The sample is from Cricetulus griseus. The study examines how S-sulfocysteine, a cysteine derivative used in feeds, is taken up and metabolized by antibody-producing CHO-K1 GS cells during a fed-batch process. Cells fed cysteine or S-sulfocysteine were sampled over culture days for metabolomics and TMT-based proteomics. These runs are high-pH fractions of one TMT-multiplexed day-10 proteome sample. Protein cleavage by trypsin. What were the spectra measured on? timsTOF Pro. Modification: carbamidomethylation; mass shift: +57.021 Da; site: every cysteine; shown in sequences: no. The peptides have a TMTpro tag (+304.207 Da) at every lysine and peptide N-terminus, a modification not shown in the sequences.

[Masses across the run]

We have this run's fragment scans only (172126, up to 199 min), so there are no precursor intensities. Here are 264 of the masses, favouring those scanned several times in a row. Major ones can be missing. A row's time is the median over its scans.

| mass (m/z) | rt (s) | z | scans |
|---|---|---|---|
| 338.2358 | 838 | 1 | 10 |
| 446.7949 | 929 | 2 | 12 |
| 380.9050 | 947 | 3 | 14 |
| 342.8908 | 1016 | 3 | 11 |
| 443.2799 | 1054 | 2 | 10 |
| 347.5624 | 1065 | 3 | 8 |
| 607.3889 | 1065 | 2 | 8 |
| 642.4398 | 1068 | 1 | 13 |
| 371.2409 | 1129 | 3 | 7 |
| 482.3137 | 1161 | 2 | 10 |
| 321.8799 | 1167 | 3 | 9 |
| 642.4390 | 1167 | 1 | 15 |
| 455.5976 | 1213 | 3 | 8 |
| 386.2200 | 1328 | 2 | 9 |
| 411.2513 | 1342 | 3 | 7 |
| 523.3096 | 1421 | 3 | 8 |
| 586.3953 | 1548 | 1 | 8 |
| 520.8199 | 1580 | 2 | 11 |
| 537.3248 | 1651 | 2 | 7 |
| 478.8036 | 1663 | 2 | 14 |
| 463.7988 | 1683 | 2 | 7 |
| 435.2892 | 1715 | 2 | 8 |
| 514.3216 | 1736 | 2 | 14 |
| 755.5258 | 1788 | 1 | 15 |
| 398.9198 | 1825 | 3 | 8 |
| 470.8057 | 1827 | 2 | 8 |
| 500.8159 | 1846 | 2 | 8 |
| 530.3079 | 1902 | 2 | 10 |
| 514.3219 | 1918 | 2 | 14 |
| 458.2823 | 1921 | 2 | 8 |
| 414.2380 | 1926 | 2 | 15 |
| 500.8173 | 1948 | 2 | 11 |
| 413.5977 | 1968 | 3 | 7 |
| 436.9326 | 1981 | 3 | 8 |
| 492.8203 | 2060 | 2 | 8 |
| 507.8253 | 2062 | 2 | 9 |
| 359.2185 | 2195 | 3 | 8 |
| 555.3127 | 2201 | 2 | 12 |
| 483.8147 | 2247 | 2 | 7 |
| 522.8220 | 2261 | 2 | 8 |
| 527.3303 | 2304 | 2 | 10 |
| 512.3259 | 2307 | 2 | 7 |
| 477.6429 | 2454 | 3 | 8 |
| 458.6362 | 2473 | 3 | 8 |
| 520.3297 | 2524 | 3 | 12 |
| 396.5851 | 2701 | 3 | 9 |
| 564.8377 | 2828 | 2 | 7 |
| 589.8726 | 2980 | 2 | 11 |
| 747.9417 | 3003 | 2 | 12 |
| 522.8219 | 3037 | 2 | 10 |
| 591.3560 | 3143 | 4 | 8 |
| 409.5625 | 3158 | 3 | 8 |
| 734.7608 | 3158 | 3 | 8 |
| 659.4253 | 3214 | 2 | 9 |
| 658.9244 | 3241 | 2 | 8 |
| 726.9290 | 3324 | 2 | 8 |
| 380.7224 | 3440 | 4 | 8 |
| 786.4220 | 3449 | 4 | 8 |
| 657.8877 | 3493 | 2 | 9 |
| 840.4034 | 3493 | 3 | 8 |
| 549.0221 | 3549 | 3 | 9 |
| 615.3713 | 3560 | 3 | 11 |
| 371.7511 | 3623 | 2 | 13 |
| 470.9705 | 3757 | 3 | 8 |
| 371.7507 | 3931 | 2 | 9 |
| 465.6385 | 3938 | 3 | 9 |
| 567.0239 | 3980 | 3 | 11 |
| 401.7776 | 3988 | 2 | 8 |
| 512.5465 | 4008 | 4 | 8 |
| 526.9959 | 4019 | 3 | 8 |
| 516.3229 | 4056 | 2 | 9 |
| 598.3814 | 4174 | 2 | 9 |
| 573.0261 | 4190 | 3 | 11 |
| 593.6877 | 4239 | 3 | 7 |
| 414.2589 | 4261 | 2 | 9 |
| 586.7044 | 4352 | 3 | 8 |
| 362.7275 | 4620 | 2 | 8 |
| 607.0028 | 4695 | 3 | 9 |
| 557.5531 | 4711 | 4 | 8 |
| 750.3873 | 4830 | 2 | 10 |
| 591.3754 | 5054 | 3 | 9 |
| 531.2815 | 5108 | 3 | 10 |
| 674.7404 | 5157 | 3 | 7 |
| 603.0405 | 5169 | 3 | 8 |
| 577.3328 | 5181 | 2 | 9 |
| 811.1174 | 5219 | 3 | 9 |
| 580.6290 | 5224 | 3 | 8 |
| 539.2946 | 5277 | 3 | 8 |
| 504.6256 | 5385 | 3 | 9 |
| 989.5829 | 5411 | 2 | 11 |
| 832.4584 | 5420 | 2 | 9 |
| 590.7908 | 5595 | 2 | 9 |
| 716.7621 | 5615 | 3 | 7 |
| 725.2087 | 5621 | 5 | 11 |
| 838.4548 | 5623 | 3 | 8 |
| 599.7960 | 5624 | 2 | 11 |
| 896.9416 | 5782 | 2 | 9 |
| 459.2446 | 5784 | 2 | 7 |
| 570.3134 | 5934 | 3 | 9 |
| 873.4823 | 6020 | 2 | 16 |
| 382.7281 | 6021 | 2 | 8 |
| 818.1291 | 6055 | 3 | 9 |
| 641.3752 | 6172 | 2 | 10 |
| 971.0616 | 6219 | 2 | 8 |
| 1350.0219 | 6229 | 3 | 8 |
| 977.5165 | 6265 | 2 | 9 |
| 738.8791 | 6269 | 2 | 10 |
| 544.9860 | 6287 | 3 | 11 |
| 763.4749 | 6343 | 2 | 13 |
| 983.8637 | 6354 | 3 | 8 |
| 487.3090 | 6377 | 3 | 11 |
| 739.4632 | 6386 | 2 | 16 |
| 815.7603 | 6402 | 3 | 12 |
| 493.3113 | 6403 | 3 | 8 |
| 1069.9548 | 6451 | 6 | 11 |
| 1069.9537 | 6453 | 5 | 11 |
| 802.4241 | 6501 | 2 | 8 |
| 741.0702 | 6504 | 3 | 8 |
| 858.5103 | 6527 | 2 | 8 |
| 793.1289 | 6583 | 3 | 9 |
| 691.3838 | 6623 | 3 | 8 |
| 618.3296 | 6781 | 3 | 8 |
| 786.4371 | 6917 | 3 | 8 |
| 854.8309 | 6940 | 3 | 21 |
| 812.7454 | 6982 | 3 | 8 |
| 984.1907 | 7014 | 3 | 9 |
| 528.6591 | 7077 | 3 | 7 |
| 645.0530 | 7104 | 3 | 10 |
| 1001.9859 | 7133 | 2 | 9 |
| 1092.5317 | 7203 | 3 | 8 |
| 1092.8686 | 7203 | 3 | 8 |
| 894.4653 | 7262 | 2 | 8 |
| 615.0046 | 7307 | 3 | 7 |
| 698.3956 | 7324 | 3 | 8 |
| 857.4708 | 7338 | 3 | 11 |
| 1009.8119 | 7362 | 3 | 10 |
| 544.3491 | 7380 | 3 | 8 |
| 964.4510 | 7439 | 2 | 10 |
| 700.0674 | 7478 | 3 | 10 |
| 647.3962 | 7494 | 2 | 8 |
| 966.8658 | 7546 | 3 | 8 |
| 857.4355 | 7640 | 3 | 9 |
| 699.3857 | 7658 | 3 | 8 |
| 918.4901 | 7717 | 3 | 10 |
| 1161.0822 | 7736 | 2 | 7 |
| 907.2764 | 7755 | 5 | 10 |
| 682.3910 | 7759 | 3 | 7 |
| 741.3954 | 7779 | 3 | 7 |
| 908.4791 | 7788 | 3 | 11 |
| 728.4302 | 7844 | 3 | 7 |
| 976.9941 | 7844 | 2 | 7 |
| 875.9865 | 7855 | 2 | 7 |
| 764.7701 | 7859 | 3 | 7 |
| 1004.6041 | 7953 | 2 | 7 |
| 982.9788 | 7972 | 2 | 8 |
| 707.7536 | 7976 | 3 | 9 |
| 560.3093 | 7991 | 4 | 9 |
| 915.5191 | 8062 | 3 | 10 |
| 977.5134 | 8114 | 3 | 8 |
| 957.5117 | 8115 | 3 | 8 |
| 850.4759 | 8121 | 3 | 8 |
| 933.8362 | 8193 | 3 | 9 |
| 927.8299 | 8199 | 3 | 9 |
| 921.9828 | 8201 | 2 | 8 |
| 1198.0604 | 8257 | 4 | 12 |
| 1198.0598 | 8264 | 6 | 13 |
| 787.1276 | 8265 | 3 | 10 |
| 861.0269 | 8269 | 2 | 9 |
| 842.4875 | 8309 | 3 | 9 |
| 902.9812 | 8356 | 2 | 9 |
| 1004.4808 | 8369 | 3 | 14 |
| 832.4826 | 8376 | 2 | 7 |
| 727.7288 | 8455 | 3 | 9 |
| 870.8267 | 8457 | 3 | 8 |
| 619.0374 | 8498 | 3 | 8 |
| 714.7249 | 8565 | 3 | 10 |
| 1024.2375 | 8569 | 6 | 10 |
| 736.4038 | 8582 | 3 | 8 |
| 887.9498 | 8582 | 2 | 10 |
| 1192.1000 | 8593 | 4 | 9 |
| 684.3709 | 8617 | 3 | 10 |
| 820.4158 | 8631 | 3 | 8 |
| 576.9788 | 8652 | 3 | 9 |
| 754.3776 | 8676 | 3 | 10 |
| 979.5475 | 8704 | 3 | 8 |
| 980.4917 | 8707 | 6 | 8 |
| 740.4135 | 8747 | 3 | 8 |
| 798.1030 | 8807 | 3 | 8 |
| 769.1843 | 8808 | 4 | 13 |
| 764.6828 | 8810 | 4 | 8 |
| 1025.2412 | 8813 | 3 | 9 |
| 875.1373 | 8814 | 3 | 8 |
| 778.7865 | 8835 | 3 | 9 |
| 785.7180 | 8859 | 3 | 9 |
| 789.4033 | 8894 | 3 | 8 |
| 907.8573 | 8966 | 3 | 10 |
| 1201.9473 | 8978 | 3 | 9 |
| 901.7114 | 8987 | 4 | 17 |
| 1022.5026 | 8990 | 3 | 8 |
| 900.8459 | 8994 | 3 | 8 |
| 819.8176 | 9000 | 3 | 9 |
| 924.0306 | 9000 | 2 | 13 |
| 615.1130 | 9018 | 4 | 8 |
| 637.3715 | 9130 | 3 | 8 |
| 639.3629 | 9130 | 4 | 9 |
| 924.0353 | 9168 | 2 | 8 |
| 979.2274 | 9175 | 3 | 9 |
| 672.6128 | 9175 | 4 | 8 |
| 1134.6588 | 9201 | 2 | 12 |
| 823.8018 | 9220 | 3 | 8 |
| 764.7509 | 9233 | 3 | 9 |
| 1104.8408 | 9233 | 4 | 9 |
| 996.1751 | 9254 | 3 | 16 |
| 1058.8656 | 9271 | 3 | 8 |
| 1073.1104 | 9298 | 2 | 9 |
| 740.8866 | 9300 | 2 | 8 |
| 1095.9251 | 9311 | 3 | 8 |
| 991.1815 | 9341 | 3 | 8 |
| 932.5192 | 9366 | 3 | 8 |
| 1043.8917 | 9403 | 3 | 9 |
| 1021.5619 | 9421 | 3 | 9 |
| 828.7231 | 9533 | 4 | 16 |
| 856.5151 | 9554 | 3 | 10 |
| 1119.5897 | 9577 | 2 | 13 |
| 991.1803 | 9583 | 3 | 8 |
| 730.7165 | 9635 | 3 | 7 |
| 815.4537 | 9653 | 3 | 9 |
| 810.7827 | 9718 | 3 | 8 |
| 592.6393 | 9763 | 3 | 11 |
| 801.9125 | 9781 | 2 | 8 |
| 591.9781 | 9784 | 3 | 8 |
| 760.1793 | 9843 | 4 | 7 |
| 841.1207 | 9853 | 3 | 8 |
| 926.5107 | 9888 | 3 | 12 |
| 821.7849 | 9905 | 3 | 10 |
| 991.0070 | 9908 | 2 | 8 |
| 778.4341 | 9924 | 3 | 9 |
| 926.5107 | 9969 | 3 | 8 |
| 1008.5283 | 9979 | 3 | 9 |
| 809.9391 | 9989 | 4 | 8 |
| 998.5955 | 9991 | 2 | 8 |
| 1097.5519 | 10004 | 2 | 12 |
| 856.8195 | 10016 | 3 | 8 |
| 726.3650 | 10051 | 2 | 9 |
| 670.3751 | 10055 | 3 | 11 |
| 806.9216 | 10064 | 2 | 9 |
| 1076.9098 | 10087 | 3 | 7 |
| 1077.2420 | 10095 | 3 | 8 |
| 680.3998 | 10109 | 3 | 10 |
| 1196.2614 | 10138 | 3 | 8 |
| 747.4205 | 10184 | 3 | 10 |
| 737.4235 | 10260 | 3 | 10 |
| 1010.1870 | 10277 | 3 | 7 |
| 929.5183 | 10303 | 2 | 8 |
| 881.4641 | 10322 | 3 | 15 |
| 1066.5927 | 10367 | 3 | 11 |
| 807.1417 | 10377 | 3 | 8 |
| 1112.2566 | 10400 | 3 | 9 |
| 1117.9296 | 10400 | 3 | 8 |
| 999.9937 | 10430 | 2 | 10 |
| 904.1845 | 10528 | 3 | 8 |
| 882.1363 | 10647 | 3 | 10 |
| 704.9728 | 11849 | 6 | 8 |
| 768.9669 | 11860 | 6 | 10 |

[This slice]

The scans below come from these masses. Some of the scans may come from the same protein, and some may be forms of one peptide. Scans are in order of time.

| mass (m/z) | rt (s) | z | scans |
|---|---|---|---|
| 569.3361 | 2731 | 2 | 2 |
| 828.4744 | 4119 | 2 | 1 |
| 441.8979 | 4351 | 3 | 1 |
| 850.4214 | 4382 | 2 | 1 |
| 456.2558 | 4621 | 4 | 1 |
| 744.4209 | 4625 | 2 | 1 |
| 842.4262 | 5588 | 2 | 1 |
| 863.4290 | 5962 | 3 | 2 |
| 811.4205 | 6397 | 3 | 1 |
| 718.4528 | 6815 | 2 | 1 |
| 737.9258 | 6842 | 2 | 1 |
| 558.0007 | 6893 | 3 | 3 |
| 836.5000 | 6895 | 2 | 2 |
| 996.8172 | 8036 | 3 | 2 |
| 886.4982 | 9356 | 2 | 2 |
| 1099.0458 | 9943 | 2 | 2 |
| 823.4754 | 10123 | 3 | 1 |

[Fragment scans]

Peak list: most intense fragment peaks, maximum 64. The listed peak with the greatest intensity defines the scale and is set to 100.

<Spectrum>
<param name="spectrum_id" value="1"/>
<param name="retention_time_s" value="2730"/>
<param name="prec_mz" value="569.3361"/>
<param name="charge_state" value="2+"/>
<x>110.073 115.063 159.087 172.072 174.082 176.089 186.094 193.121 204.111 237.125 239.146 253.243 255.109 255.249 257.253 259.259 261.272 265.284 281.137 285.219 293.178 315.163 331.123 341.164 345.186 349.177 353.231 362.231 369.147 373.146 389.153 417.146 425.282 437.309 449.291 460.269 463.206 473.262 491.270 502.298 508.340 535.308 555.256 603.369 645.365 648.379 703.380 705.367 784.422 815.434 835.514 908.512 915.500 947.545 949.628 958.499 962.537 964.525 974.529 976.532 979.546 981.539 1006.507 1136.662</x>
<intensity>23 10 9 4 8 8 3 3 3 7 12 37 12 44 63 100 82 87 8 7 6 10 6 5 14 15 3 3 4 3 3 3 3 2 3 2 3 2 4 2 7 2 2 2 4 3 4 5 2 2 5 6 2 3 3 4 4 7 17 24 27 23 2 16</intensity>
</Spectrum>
Sequences that fit: no confident match

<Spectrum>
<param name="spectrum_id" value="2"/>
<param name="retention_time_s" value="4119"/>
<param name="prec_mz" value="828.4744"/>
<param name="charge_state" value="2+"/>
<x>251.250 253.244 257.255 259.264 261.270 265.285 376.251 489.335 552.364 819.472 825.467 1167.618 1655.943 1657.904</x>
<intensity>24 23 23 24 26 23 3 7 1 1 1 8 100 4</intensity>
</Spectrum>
Sequences that fit:
1. AIPTGSSGETK	90%
Protein: Replication factor C subunit 4 (H671_4g13170, A0A061I5N6)
Assignments: [(552.364, "y(2)"), (825.467, "y(5)"), (1167.618, "y(9)"), (376.251, "b(1)"), (489.335, "b(2)"), (819.472, "precursor-H2O^2+"), (1655.943, "precursor")]

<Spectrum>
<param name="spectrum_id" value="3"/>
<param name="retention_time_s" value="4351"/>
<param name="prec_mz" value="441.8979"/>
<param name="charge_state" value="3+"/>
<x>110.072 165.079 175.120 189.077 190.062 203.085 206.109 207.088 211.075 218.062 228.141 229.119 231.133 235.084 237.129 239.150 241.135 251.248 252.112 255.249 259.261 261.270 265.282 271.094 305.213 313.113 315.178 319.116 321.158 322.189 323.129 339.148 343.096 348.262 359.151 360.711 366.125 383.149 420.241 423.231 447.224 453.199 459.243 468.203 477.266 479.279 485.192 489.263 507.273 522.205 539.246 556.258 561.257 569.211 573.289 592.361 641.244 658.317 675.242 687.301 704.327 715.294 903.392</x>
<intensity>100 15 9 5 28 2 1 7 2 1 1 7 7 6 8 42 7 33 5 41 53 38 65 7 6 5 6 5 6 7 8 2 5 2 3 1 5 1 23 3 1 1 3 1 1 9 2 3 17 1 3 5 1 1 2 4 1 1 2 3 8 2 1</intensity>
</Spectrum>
Sequences that fit:
1. DSIMNHFR	99%
Protein: Peroxisomal carnitine O-octanoyltransferase (H671_1g3423, A0A061IKE6)
Assignments: [(175.120, "y(1)"), (322.189, "y(2)"), (459.243, "y(3)"), (573.289, "y(4)"), (704.327, "y(5)"), (420.241, "b(1)"), (507.273, "b(2)"), (556.258, "y(4)-NH3"), (687.301, "y(5)-NH3"), (489.263, "b(2)-H2O"), (479.279, "a(2)"), (592.361, "a(3)"), (383.149, "int. MNH"), (110.072, "immonium H"), (305.213, "cleaved tag")]

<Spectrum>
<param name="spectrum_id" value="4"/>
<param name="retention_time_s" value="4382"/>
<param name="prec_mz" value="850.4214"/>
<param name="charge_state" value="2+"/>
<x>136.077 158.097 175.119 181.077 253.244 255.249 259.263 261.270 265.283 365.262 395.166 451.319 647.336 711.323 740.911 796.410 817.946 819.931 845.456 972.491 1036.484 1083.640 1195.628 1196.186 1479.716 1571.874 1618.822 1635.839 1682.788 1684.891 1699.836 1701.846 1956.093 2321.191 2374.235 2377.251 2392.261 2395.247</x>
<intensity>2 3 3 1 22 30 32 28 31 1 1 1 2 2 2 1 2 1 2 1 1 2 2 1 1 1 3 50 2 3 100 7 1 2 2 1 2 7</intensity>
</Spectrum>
Sequences that fit:
1. SGNTPLDM(+15.99)NQFR	90%
Protein: Peroxisomal carnitine O-octanoyltransferase (H671_1g3423, A0A061IKE6)
Assignments: [(175.119, "y(1)"), (711.323, "y(5)"), (1036.484, "y(8)"), (647.336, "b(4)-NH3"), (972.491, "b(7)-NH3"), (1699.836, "precursor")]

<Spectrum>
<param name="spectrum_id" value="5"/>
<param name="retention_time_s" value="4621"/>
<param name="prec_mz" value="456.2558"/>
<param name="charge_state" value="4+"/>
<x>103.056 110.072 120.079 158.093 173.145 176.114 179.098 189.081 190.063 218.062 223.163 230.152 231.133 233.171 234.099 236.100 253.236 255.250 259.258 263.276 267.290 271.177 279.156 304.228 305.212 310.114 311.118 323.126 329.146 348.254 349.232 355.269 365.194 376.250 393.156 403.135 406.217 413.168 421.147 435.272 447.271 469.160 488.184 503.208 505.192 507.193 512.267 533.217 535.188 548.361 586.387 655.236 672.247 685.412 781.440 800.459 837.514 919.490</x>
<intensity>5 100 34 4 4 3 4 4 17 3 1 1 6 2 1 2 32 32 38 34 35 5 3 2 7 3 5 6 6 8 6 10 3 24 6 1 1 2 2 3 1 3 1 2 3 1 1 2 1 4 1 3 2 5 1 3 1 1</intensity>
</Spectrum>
Sequences that fit:
1. APLQGDHNHLFIR	99%
Protein: RNA polymerase-associated protein LEO1 (I79_000125, G3GRH6)
Assignments: [(435.272, "y(3)"), (548.361, "y(4)"), (685.412, "y(5)"), (376.250, "b(1)"), (586.387, "b(3)"), (512.267, "b(11)^3+"), (158.093, "y(1)-NH3"), (271.177, "y(2)-NH3"), (919.490, "y(7)-NH3"), (348.254, "a(1)"), (310.114, "int. GDH"), (365.194, "int. NHL"), (110.072, "immonium H"), (120.079, "immonium F"), (305.212, "cleaved tag")]

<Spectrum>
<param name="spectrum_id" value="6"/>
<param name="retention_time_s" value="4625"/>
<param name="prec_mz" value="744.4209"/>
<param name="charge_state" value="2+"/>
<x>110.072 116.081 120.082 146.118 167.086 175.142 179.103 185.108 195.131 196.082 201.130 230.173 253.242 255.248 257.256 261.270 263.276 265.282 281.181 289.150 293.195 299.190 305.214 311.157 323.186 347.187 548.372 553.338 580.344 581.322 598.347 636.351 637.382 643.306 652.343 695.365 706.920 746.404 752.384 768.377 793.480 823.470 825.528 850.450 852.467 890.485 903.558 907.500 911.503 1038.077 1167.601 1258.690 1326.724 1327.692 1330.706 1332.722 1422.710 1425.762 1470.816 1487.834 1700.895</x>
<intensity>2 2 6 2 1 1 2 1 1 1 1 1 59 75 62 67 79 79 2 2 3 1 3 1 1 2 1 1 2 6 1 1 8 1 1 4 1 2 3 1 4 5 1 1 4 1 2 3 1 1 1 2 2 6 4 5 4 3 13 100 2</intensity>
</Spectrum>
Sequences that fit:
1. FENGVGEK	90%
Protein: Peroxisomal carnitine O-octanoyltransferase (H671_1g3423, A0A061IKE6)
Assignments: [(637.382, "y(3)"), (793.480, "y(5)"), (907.500, "y(6)"), (581.322, "b(2)"), (695.365, "b(3)"), (752.384, "b(4)"), (890.485, "y(6)-NH3"), (1487.834, "precursor"), (120.082, "immonium F"), (305.214, "cleaved tag")]

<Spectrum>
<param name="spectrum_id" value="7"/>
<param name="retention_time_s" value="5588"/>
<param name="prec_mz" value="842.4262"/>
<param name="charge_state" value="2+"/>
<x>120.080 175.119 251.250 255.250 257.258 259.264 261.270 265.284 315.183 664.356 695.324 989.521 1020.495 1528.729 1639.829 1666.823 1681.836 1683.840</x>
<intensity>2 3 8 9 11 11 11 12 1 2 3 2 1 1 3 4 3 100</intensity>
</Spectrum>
Against scan 4, this peptide measures about 15.99 Da lighter. Shared peaks include that scan's y(1). Moved by the same mass: scan 4's y(5) to 695.324, y(8) to 1020.495.
Sequences that fit:
1. SGNTPLDMNQFR	90%
Protein: Peroxisomal carnitine O-octanoyltransferase (H671_1g3423, A0A061IKE6)
Assignments: [(175.119, "y(1)"), (695.324, "y(5)"), (1020.495, "y(8)"), (664.356, "b(4)"), (989.521, "b(7)"), (1683.840, "precursor"), (120.080, "immonium F")]

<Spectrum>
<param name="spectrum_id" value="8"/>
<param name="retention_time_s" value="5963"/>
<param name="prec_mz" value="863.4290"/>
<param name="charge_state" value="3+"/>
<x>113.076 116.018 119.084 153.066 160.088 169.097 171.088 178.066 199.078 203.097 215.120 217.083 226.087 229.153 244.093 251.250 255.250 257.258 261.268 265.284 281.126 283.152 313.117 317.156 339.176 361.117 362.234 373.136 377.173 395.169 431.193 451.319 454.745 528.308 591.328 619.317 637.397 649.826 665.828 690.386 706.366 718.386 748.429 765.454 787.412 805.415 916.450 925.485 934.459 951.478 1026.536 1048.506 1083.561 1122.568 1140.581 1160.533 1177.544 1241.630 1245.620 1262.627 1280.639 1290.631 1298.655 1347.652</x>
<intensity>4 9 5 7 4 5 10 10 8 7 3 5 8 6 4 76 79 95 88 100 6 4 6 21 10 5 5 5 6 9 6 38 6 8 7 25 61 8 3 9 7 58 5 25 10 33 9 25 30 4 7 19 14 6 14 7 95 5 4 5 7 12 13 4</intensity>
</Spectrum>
Sequences that fit:
1. GPCVSENEIGTGGTCQWK	99%
Protein: Protein transport protein SEC23 (Sec23a, G3HGF9)
Assignments: [(451.319, "y(1)"), (637.397, "y(2)"), (765.454, "y(3)"), (925.485, "y(4)"), (1026.536, "y(5)"), (1083.561, "y(6)"), (1140.581, "y(7)"), (1241.630, "y(8)"), (1298.655, "y(9)"), (649.826, "y(9)^2+"), (706.366, "y(10)^2+"), (362.234, "b(1)"), (619.317, "b(3)"), (718.386, "b(4)"), (805.415, "b(5)"), (934.459, "b(6)"), (1048.506, "b(7)"), (1177.544, "b(8)"), (1290.631, "b(9)"), (1347.652, "b(10)"), (748.429, "y(3)-NH3"), (1122.568, "y(7)-H2O"), (1280.639, "y(9)-H2O"), (787.412, "b(5)-H2O"), (916.450, "b(6)-H2O"), (1160.533, "b(8)-NH3"), (591.328, "a(3)"), (690.386, "a(4)"), (1262.627, "a(9)"), (217.083, "int. SE"), (244.093, "int. EN"), (373.136, "int. ENE")]

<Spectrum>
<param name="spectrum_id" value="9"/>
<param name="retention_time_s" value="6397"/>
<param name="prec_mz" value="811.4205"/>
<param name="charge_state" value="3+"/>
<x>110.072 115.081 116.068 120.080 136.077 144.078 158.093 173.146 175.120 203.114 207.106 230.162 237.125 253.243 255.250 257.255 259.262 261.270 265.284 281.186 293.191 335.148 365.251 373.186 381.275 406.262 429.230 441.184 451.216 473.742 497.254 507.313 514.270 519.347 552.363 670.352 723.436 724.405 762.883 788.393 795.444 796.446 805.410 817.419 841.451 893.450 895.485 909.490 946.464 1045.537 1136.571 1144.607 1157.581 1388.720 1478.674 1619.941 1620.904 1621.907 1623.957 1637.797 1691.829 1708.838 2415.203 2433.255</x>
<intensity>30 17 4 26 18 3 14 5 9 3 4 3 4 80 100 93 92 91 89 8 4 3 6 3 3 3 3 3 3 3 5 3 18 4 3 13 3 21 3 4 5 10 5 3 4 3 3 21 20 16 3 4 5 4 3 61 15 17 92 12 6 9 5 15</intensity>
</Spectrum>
Sequences that fit:
1. AMYFEVVNQHNAPIPQGGR	99%
Protein: Protein transport protein SEC23 (Sec23a, G3HGF9)
Assignments: [(175.120, "y(1)"), (514.270, "y(5)"), (724.405, "y(7)"), (795.444, "y(8)"), (909.490, "y(9)"), (670.352, "b(3)"), (817.419, "b(4)"), (946.464, "b(5)"), (1045.537, "b(6)"), (1144.607, "b(7)"), (1637.797, "b(11)"), (1708.838, "b(12)"), (158.093, "y(1)-NH3"), (1157.581, "y(11)-NH3"), (1691.829, "b(12)-NH3"), (805.410, "precursor-H2O^3+"), (110.072, "immonium H"), (120.080, "immonium F"), (136.077, "immonium Y")]

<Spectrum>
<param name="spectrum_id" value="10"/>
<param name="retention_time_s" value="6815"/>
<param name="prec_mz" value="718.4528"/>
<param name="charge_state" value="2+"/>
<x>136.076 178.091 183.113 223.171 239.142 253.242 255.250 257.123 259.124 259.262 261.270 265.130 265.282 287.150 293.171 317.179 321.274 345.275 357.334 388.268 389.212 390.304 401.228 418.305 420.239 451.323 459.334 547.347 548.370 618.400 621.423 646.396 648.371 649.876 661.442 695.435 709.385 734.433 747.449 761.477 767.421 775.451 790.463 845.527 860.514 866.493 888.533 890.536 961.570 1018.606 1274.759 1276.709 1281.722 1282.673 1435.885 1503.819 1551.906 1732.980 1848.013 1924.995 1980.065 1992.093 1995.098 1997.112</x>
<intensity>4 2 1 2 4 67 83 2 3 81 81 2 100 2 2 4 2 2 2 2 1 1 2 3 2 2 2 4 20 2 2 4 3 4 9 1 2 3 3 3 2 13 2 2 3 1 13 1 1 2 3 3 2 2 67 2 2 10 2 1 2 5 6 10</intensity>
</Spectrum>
Sequences that fit:
1. IEVEIPK	55%
Protein: RNA polymerase-associated protein LEO1 (I79_000125, G3GRH6), if the peptide is right
Assignments: [(451.323, "y(1)"), (548.370, "y(2)"), (1018.606, "y(6)"), (418.305, "b(1)"), (547.347, "b(2)"), (775.451, "b(4)"), (888.533, "b(5)"), (390.304, "a(1)")]

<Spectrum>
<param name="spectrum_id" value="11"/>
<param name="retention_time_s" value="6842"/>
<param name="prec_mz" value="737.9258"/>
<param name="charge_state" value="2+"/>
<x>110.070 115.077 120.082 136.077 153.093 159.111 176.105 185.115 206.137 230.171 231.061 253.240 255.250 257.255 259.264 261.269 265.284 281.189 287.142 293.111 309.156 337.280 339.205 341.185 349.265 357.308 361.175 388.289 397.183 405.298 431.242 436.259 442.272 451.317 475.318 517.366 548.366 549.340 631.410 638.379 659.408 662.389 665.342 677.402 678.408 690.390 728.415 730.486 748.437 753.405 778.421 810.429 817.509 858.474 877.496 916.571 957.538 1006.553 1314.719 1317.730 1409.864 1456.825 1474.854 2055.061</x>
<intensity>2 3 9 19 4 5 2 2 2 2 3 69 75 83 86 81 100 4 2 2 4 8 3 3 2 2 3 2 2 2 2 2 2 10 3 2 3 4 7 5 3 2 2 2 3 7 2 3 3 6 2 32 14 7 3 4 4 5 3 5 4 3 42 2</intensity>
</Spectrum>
Sequences that fit:
1. MLQAFEK	90%
Protein: Peroxisomal carnitine O-octanoyltransferase (H671_1g3423, A0A061IKE6)
Assignments: [(451.317, "y(1)"), (436.259, "b(1)"), (549.340, "b(2)"), (677.402, "b(3)"), (748.437, "b(4)"), (877.496, "b(5)-H2O"), (1006.553, "b(6)-H2O"), (1474.854, "precursor"), (120.082, "immonium F")]

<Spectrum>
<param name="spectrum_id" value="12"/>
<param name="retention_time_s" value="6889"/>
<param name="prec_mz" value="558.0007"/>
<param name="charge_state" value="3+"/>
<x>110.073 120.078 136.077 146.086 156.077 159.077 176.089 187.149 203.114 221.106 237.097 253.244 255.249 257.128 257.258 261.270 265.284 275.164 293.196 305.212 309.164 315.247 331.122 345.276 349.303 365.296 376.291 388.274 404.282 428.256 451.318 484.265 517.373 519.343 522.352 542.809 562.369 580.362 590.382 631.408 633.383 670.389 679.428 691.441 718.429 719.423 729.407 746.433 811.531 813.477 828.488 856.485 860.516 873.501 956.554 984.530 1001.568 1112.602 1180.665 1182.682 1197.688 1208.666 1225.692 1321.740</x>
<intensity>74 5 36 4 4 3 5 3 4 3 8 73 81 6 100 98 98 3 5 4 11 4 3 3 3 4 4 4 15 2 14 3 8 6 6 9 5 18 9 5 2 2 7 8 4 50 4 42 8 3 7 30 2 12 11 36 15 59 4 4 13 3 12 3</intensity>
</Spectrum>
Sequences that fit:
1. VLNDIYQAK	90%
Protein: Peroxisomal carnitine O-octanoyltransferase (H671_1g3423, A0A061IKE6)
Assignments: [(451.318, "y(1)"), (522.352, "y(2)"), (813.477, "y(4)"), (404.282, "b(1)"), (631.408, "b(3)"), (746.433, "b(4)"), (633.383, "y(3)-NH3"), (729.407, "b(4)-NH3"), (376.291, "a(1)"), (136.077, "immonium Y"), (305.212, "cleaved tag")]
Apparently also in the isolation window: TLAEHQQLIPLVEK, 4+, precursor 557.59. Ions: b(2) 519.343, y(2) 580.362, b(3) 590.382, y(3) 679.428, b(4) 719.423, b(5) 856.485, b(7) 1112.602

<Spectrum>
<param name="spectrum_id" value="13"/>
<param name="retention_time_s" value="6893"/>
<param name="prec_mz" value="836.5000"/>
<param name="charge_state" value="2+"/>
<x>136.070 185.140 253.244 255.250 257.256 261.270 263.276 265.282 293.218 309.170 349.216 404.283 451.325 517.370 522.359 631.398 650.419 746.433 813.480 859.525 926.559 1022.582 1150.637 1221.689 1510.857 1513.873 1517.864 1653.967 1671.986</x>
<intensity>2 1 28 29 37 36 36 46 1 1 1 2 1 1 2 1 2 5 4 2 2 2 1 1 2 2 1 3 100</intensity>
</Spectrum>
Same neutral mass as scan 12, at another charge and at about the same time. Recurring here: that scan's b(1), b(3), b(4), y(1), y(2) and y(4).
Sequences that fit:
1. VLNDIYQAK	90%
Protein: Peroxisomal carnitine O-octanoyltransferase (H671_1g3423, A0A061IKE6)
Assignments: [(451.325, "y(1)"), (522.359, "y(2)"), (650.419, "y(3)"), (813.480, "y(4)"), (926.559, "y(5)"), (404.283, "b(1)"), (517.370, "b(2)"), (631.398, "b(3)"), (746.433, "b(4)"), (859.525, "b(5)"), (1022.582, "b(6)"), (1150.637, "b(7)"), (1221.689, "b(8)"), (1671.986, "precursor")]

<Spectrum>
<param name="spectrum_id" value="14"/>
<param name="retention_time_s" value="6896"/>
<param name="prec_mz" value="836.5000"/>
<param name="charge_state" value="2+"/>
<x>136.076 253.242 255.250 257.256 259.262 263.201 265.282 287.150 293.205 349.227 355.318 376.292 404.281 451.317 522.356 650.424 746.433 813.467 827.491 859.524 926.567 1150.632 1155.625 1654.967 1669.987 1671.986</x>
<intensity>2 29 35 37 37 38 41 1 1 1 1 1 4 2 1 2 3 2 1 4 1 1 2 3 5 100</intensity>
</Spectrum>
Same precursor as scan 13 and at about the same time. Shared peaks include scan 13's b(4), b(5), b(7), y(1), y(2), y(3), y(4) and y(5).
Sequences that fit:
1. VLNDIYQAK	90%
Protein: Peroxisomal carnitine O-octanoyltransferase (H671_1g3423, A0A061IKE6)
Assignments: [(451.317, "y(1)"), (522.356, "y(2)"), (650.424, "y(3)"), (813.467, "y(4)"), (926.567, "y(5)"), (1155.625, "y(7)"), (404.281, "b(1)"), (746.433, "b(4)"), (859.524, "b(5)"), (1150.632, "b(7)"), (376.292, "a(1)"), (827.491, "precursor-H2O^2+"), (1671.986, "precursor"), (136.076, "immonium Y")]

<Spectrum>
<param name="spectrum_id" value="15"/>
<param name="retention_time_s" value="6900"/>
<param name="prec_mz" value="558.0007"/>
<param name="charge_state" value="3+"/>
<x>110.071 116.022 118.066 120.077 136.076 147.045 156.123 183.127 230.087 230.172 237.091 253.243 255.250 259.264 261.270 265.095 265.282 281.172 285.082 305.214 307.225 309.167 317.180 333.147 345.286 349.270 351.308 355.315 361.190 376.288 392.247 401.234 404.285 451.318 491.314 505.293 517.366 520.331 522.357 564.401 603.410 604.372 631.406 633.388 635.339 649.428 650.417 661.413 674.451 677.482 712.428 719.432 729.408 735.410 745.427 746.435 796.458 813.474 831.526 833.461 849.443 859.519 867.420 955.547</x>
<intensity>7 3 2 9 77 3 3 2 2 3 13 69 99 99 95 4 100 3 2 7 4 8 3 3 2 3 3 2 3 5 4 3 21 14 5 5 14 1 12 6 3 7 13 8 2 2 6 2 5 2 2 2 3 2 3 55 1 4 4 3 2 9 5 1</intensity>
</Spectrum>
Same precursor as scan 12 and at about the same time. The peaks in common include that scan's b(1), b(3), b(4), y(1), y(2) and y(4).
Sequences that fit:
1. VLNDIYQAK	99%
Protein: Peroxisomal carnitine O-octanoyltransferase (H671_1g3423, A0A061IKE6)
Assignments: [(451.318, "y(1)"), (522.357, "y(2)"), (650.417, "y(3)"), (813.474, "y(4)"), (404.285, "b(1)"), (517.366, "b(2)"), (631.406, "b(3)"), (746.435, "b(4)"), (859.519, "b(5)"), (633.388, "y(3)-NH3"), (796.458, "y(4)-NH3"), (729.408, "b(4)-NH3"), (376.288, "a(1)"), (603.410, "a(3)"), (831.526, "a(5)"), (136.076, "immonium Y"), (305.214, "cleaved tag")]

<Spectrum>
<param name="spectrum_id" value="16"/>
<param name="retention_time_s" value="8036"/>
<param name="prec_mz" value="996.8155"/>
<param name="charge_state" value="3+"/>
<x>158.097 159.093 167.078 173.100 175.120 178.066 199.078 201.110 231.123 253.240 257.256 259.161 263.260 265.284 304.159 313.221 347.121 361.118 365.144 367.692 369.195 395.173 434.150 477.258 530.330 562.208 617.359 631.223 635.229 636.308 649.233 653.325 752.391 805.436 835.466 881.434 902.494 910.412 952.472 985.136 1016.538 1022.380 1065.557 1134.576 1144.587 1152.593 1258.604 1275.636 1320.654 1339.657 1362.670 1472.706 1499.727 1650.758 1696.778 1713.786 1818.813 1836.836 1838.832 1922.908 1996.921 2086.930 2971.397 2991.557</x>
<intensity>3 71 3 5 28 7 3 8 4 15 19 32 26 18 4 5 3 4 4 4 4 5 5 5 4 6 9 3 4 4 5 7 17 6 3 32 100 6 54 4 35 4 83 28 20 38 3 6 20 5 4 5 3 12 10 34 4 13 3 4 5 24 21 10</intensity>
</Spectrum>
Sequences that fit:
1. SCTVEAISWCQSMQNPSTSLLER	99%
Protein: Peroxisomal carnitine O-octanoyltransferase (H671_1g3423, A0A061IKE6)
Assignments: [(175.120, "y(1)"), (304.159, "y(2)"), (530.330, "y(4)"), (617.359, "y(5)"), (805.436, "y(7)"), (902.494, "y(8)"), (1016.538, "y(9)"), (1144.587, "y(10)"), (1275.636, "y(11)"), (1362.670, "y(12)"), (1650.758, "y(14)"), (1836.836, "y(15)"), (653.325, "b(3)"), (752.391, "b(4)"), (881.434, "b(5)"), (952.472, "b(6)"), (1065.557, "b(7)"), (1152.593, "b(8)"), (1713.786, "b(12)"), (2086.930, "b(15)"), (1258.604, "y(11)-NH3"), (1472.706, "y(13)-H2O"), (1818.813, "y(15)-H2O"), (910.412, "y(15)-NH3^2+"), (1134.576, "b(8)-H2O"), (1320.654, "b(9)-H2O"), (1696.778, "b(12)-NH3"), (434.150, "int. SWC"), (562.208, "int. SWCQ"), (159.093, "immonium W")]

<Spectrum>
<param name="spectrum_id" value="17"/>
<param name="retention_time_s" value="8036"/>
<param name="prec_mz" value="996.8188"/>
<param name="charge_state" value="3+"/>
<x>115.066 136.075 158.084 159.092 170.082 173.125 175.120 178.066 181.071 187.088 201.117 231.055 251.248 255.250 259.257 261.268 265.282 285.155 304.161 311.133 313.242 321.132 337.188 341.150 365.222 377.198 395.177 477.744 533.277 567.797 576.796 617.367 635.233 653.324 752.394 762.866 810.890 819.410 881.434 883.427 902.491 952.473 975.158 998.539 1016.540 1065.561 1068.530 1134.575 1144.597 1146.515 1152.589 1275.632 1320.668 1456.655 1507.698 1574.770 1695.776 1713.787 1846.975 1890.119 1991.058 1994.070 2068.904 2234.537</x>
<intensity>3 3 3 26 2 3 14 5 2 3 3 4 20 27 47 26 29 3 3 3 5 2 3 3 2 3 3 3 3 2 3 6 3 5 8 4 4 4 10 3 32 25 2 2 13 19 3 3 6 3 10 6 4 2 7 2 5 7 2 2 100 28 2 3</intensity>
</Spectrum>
Same precursor as scan 16 and at about the same time. Shared peaks include scan 16's b(12), y(1), y(2), y(5), y(8), y(9), y(10) and y(11).
Sequences that fit:
1. SCTVEAISWCQSMQNPSTSLLER	90%
Protein: Peroxisomal carnitine O-octanoyltransferase (H671_1g3423, A0A061IKE6)
Assignments: [(175.120, "y(1)"), (304.161, "y(2)"), (617.367, "y(5)"), (902.491, "y(8)"), (1016.540, "y(9)"), (1144.597, "y(10)"), (1275.632, "y(11)"), (653.324, "b(3)"), (752.394, "b(4)"), (881.434, "b(5)"), (952.473, "b(6)"), (1065.561, "b(7)"), (1152.589, "b(8)"), (1713.787, "b(12)"), (998.539, "y(9)-H2O"), (1134.575, "b(8)-H2O"), (1320.668, "b(9)-H2O"), (1695.776, "b(12)-H2O"), (2068.904, "b(15)-H2O"), (159.092, "immonium W")]

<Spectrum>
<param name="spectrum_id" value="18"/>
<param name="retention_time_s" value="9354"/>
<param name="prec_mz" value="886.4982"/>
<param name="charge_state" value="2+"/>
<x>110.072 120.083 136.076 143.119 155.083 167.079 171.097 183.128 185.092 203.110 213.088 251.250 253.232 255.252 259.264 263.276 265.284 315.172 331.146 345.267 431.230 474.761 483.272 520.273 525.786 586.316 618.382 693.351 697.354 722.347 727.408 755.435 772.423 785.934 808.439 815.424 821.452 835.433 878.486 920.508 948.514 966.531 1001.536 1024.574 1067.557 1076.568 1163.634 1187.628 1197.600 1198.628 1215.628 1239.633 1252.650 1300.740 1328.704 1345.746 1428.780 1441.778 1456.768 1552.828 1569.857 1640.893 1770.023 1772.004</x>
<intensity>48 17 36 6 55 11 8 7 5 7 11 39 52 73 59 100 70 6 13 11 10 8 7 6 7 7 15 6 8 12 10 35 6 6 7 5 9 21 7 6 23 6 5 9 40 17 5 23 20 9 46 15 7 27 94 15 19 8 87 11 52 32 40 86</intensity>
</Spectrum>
Sequences that fit:
1. EALHPDTFIQLAL	99%
Protein: Peroxisomal carnitine O-octanoyltransferase (H671_1g3423, A0A061IKE6)
Assignments: [(920.508, "y(8)"), (618.382, "b(3)"), (755.435, "b(4)"), (1215.628, "b(8)"), (1328.704, "b(9)"), (1456.768, "b(10)"), (1569.857, "b(11)"), (1640.893, "b(12)"), (1552.828, "b(11)-NH3"), (1187.628, "a(8)"), (1428.780, "a(10)"), (110.072, "immonium H"), (120.083, "immonium F")]

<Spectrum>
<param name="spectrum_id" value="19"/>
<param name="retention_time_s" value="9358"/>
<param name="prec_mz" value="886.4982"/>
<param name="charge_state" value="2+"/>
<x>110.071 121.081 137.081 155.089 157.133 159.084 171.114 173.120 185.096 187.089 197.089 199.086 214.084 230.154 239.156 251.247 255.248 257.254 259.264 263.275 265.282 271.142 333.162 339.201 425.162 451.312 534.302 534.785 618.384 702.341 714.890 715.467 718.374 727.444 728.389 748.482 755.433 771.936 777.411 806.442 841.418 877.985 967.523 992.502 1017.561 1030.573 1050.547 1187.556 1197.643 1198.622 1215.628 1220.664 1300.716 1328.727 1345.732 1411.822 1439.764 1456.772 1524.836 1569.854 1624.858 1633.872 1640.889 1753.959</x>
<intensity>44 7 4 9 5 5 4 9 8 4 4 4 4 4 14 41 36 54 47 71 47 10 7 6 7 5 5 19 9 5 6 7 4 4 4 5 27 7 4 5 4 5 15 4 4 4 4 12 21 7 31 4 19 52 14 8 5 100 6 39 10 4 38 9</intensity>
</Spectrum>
Same precursor as scan 18 and at about the same time. Recurring here: scan 18's b(3), b(4), b(8), b(9), b(10), b(11) and b(12).
Sequences that fit:
1. EALHPDTFIQLAL	99%
Protein: Peroxisomal carnitine O-octanoyltransferase (H671_1g3423, A0A061IKE6)
Assignments: [(1017.561, "y(9)"), (618.384, "b(3)"), (755.433, "b(4)"), (967.523, "b(6)"), (534.785, "b(7)^2+"), (1215.628, "b(8)"), (1328.727, "b(9)"), (1456.772, "b(10)"), (1569.854, "b(11)"), (1640.889, "b(12)"), (1050.547, "b(7)-H2O"), (1439.764, "b(10)-NH3"), (727.444, "a(4)"), (1300.716, "a(9)"), (877.985, "precursor-NH3^2+"), (702.341, "int. PDTFIQ"), (110.071, "immonium H")]

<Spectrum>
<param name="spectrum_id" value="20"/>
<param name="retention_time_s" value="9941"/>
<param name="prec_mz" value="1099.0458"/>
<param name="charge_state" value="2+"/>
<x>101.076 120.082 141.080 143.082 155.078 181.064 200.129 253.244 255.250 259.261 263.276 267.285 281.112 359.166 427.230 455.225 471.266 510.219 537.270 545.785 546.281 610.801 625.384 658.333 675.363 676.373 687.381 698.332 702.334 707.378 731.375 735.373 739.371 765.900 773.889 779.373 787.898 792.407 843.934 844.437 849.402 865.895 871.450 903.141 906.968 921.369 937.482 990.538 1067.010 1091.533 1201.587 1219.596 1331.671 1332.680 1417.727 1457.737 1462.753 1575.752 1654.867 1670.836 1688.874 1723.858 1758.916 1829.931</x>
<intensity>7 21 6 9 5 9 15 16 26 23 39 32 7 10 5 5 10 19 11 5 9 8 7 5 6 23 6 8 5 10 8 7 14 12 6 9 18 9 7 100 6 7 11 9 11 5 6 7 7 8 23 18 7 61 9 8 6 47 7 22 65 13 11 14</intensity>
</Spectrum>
Sequences that fit:
1. NWADAQTQIQNIAASFD	99%
Protein: Protein transport protein SEC23 (Sec23a, G3HGF9)
Assignments: [(281.112, "y(2)"), (510.219, "y(5)"), (676.373, "b(3)"), (1091.533, "b(7)"), (1219.596, "b(8)"), (1332.680, "b(9)"), (1758.916, "b(13)"), (1829.931, "b(14)"), (1575.752, "y(15)-NH3"), (844.437, "b(5)-H2O"), (1201.587, "b(8)-H2O"), (1670.836, "b(12)-NH3"), (427.230, "int. QNIA"), (120.082, "immonium F")]

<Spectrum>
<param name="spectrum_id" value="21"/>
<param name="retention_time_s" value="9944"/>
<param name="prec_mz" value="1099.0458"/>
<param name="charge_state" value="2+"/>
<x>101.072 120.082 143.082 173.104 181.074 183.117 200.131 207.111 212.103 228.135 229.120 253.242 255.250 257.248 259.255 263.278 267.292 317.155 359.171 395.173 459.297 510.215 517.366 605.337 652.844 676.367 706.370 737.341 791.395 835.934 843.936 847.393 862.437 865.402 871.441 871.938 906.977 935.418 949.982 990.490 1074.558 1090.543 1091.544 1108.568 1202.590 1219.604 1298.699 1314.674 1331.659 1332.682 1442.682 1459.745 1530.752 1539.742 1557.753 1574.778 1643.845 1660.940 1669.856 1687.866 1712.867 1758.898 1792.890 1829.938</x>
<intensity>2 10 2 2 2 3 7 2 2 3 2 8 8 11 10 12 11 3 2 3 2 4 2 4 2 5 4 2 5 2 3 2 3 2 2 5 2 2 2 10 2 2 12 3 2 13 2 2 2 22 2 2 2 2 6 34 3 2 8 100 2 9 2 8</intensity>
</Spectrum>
The same precursor as scan 20 and at about the same time. Shared peaks include scan 20's b(3), b(7), b(8), b(9), b(13), b(14) and y(5).
Sequences that fit:
1. NWADAQTQIQNIAASFD	99%
Protein: Protein transport protein SEC23 (Sec23a, G3HGF9)
Assignments: [(510.215, "y(5)"), (737.341, "y(7)"), (865.402, "y(8)"), (605.337, "b(2)"), (676.367, "b(3)"), (791.395, "b(4)"), (862.437, "b(5)"), (990.490, "b(6)"), (1091.544, "b(7)"), (1219.604, "b(8)"), (1332.682, "b(9)"), (1574.778, "b(11)"), (1687.866, "b(12)"), (1758.898, "b(13)"), (1829.938, "b(14)"), (847.393, "y(8)-H2O"), (1202.590, "b(8)-NH3"), (1314.674, "b(9)-H2O"), (1557.753, "b(11)-NH3"), (1669.856, "b(12)-H2O"), (1090.543, "precursor-NH3^2+"), (143.082, "int. AA"), (228.135, "int. NI"), (101.072, "immonium Q"), (120.082, "immonium F")]

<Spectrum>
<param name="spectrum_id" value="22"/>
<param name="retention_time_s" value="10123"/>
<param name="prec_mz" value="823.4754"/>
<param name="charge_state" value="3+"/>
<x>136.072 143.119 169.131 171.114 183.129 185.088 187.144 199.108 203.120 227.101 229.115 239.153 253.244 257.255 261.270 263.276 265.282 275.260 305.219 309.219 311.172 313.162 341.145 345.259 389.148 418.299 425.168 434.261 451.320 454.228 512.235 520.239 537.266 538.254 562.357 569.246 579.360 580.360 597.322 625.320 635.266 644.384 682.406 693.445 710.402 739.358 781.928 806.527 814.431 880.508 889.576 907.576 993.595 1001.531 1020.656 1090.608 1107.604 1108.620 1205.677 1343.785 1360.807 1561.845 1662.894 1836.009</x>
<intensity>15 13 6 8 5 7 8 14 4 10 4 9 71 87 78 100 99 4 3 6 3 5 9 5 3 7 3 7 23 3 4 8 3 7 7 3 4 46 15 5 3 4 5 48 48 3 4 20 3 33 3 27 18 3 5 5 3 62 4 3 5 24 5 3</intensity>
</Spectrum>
Sequences that fit:
1. EYLIGLDPENLTLLEK	99%
Protein: Peroxisomal carnitine O-octanoyltransferase (H671_1g3423, A0A061IKE6)
Assignments: [(451.320, "y(1)"), (580.360, "y(2)"), (693.445, "y(3)"), (806.527, "y(4)"), (907.576, "y(5)"), (1020.656, "y(6)"), (1360.807, "y(9)"), (434.261, "b(1)"), (597.322, "b(2)"), (710.402, "b(3)"), (880.508, "b(5)"), (993.595, "b(6)"), (1108.620, "b(7)"), (1205.677, "b(8)"), (1561.845, "b(11)"), (1662.894, "b(12)"), (562.357, "y(2)-H2O"), (889.576, "y(5)-H2O"), (1343.785, "y(9)-NH3"), (1090.608, "b(7)-H2O"), (682.406, "a(3)"), (341.145, "int. PEN"), (454.228, "int. PENL")]

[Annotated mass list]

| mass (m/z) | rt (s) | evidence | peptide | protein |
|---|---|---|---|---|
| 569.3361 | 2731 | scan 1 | unknown | - |
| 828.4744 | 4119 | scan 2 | AIPTGSSGETK | Replication factor C subunit 4 (A0A061I5N6) |
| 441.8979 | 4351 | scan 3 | DSIMNHFR | Peroxisomal carnitine O-octanoyltransferase (A0A061IKE6) |
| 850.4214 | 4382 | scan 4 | SGNTPLDM(+15.99)NQFR | Peroxisomal carnitine O-octanoyltransferase (A0A061IKE6) |
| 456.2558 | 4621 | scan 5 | APLQGDHNHLFIR | RNA polymerase-associated protein LEO1 (G3GRH6) |
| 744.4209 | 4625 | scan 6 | FENGVGEK | Peroxisomal carnitine O-octanoyltransferase (A0A061IKE6) |
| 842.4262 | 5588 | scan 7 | SGNTPLDMNQFR | Peroxisomal carnitine O-octanoyltransferase (A0A061IKE6) |
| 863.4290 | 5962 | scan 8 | GPCVSENEIGTGGTCQWK | Sec23a |
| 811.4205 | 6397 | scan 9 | AMYFEVVNQHNAPIPQGGR | Sec23a |
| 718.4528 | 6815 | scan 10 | IEVEIPK (uncertain) | RNA polymerase-associated protein LEO1 (G3GRH6), if the peptide is right |
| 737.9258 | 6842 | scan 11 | MLQAFEK | Peroxisomal carnitine O-octanoyltransferase (A0A061IKE6) |
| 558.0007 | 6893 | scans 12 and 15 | VLNDIYQAK | Peroxisomal carnitine O-octanoyltransferase (A0A061IKE6) |
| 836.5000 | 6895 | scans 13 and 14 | VLNDIYQAK | Peroxisomal carnitine O-octanoyltransferase (A0A061IKE6) |
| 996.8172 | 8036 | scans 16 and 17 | SCTVEAISWCQSMQNPSTSLLER | Peroxisomal carnitine O-octanoyltransferase (A0A061IKE6) |
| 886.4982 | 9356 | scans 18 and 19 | EALHPDTFIQLAL | Peroxisomal carnitine O-octanoyltransferase (A0A061IKE6) |
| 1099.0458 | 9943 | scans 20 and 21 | NWADAQTQIQNIAASFD | Sec23a |
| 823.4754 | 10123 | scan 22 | EYLIGLDPENLTLLEK | Peroxisomal carnitine O-octanoyltransferase (A0A061IKE6) |

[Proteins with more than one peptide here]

- Scans 3, 4, 6, 7, 11, 12, 13, 14, 15, 16, 17, 18, 19 and 22: 8 peptides of Peroxisomal carnitine O-octanoyltransferase (H671_1g3423, A0A061IKE6). These scans cover residues 250-257, 341-352, 366-373, 445-460, 568-576, 604-616, 649-671 and 675-681 of its 804 residues.
- Scans 8, 9, 20 and 21: 3 peptides of Protein transport protein SEC23 (Sec23a, G3HGF9). These scans cover residues 430-447, 458-476 and 502-518 of its 765 residues.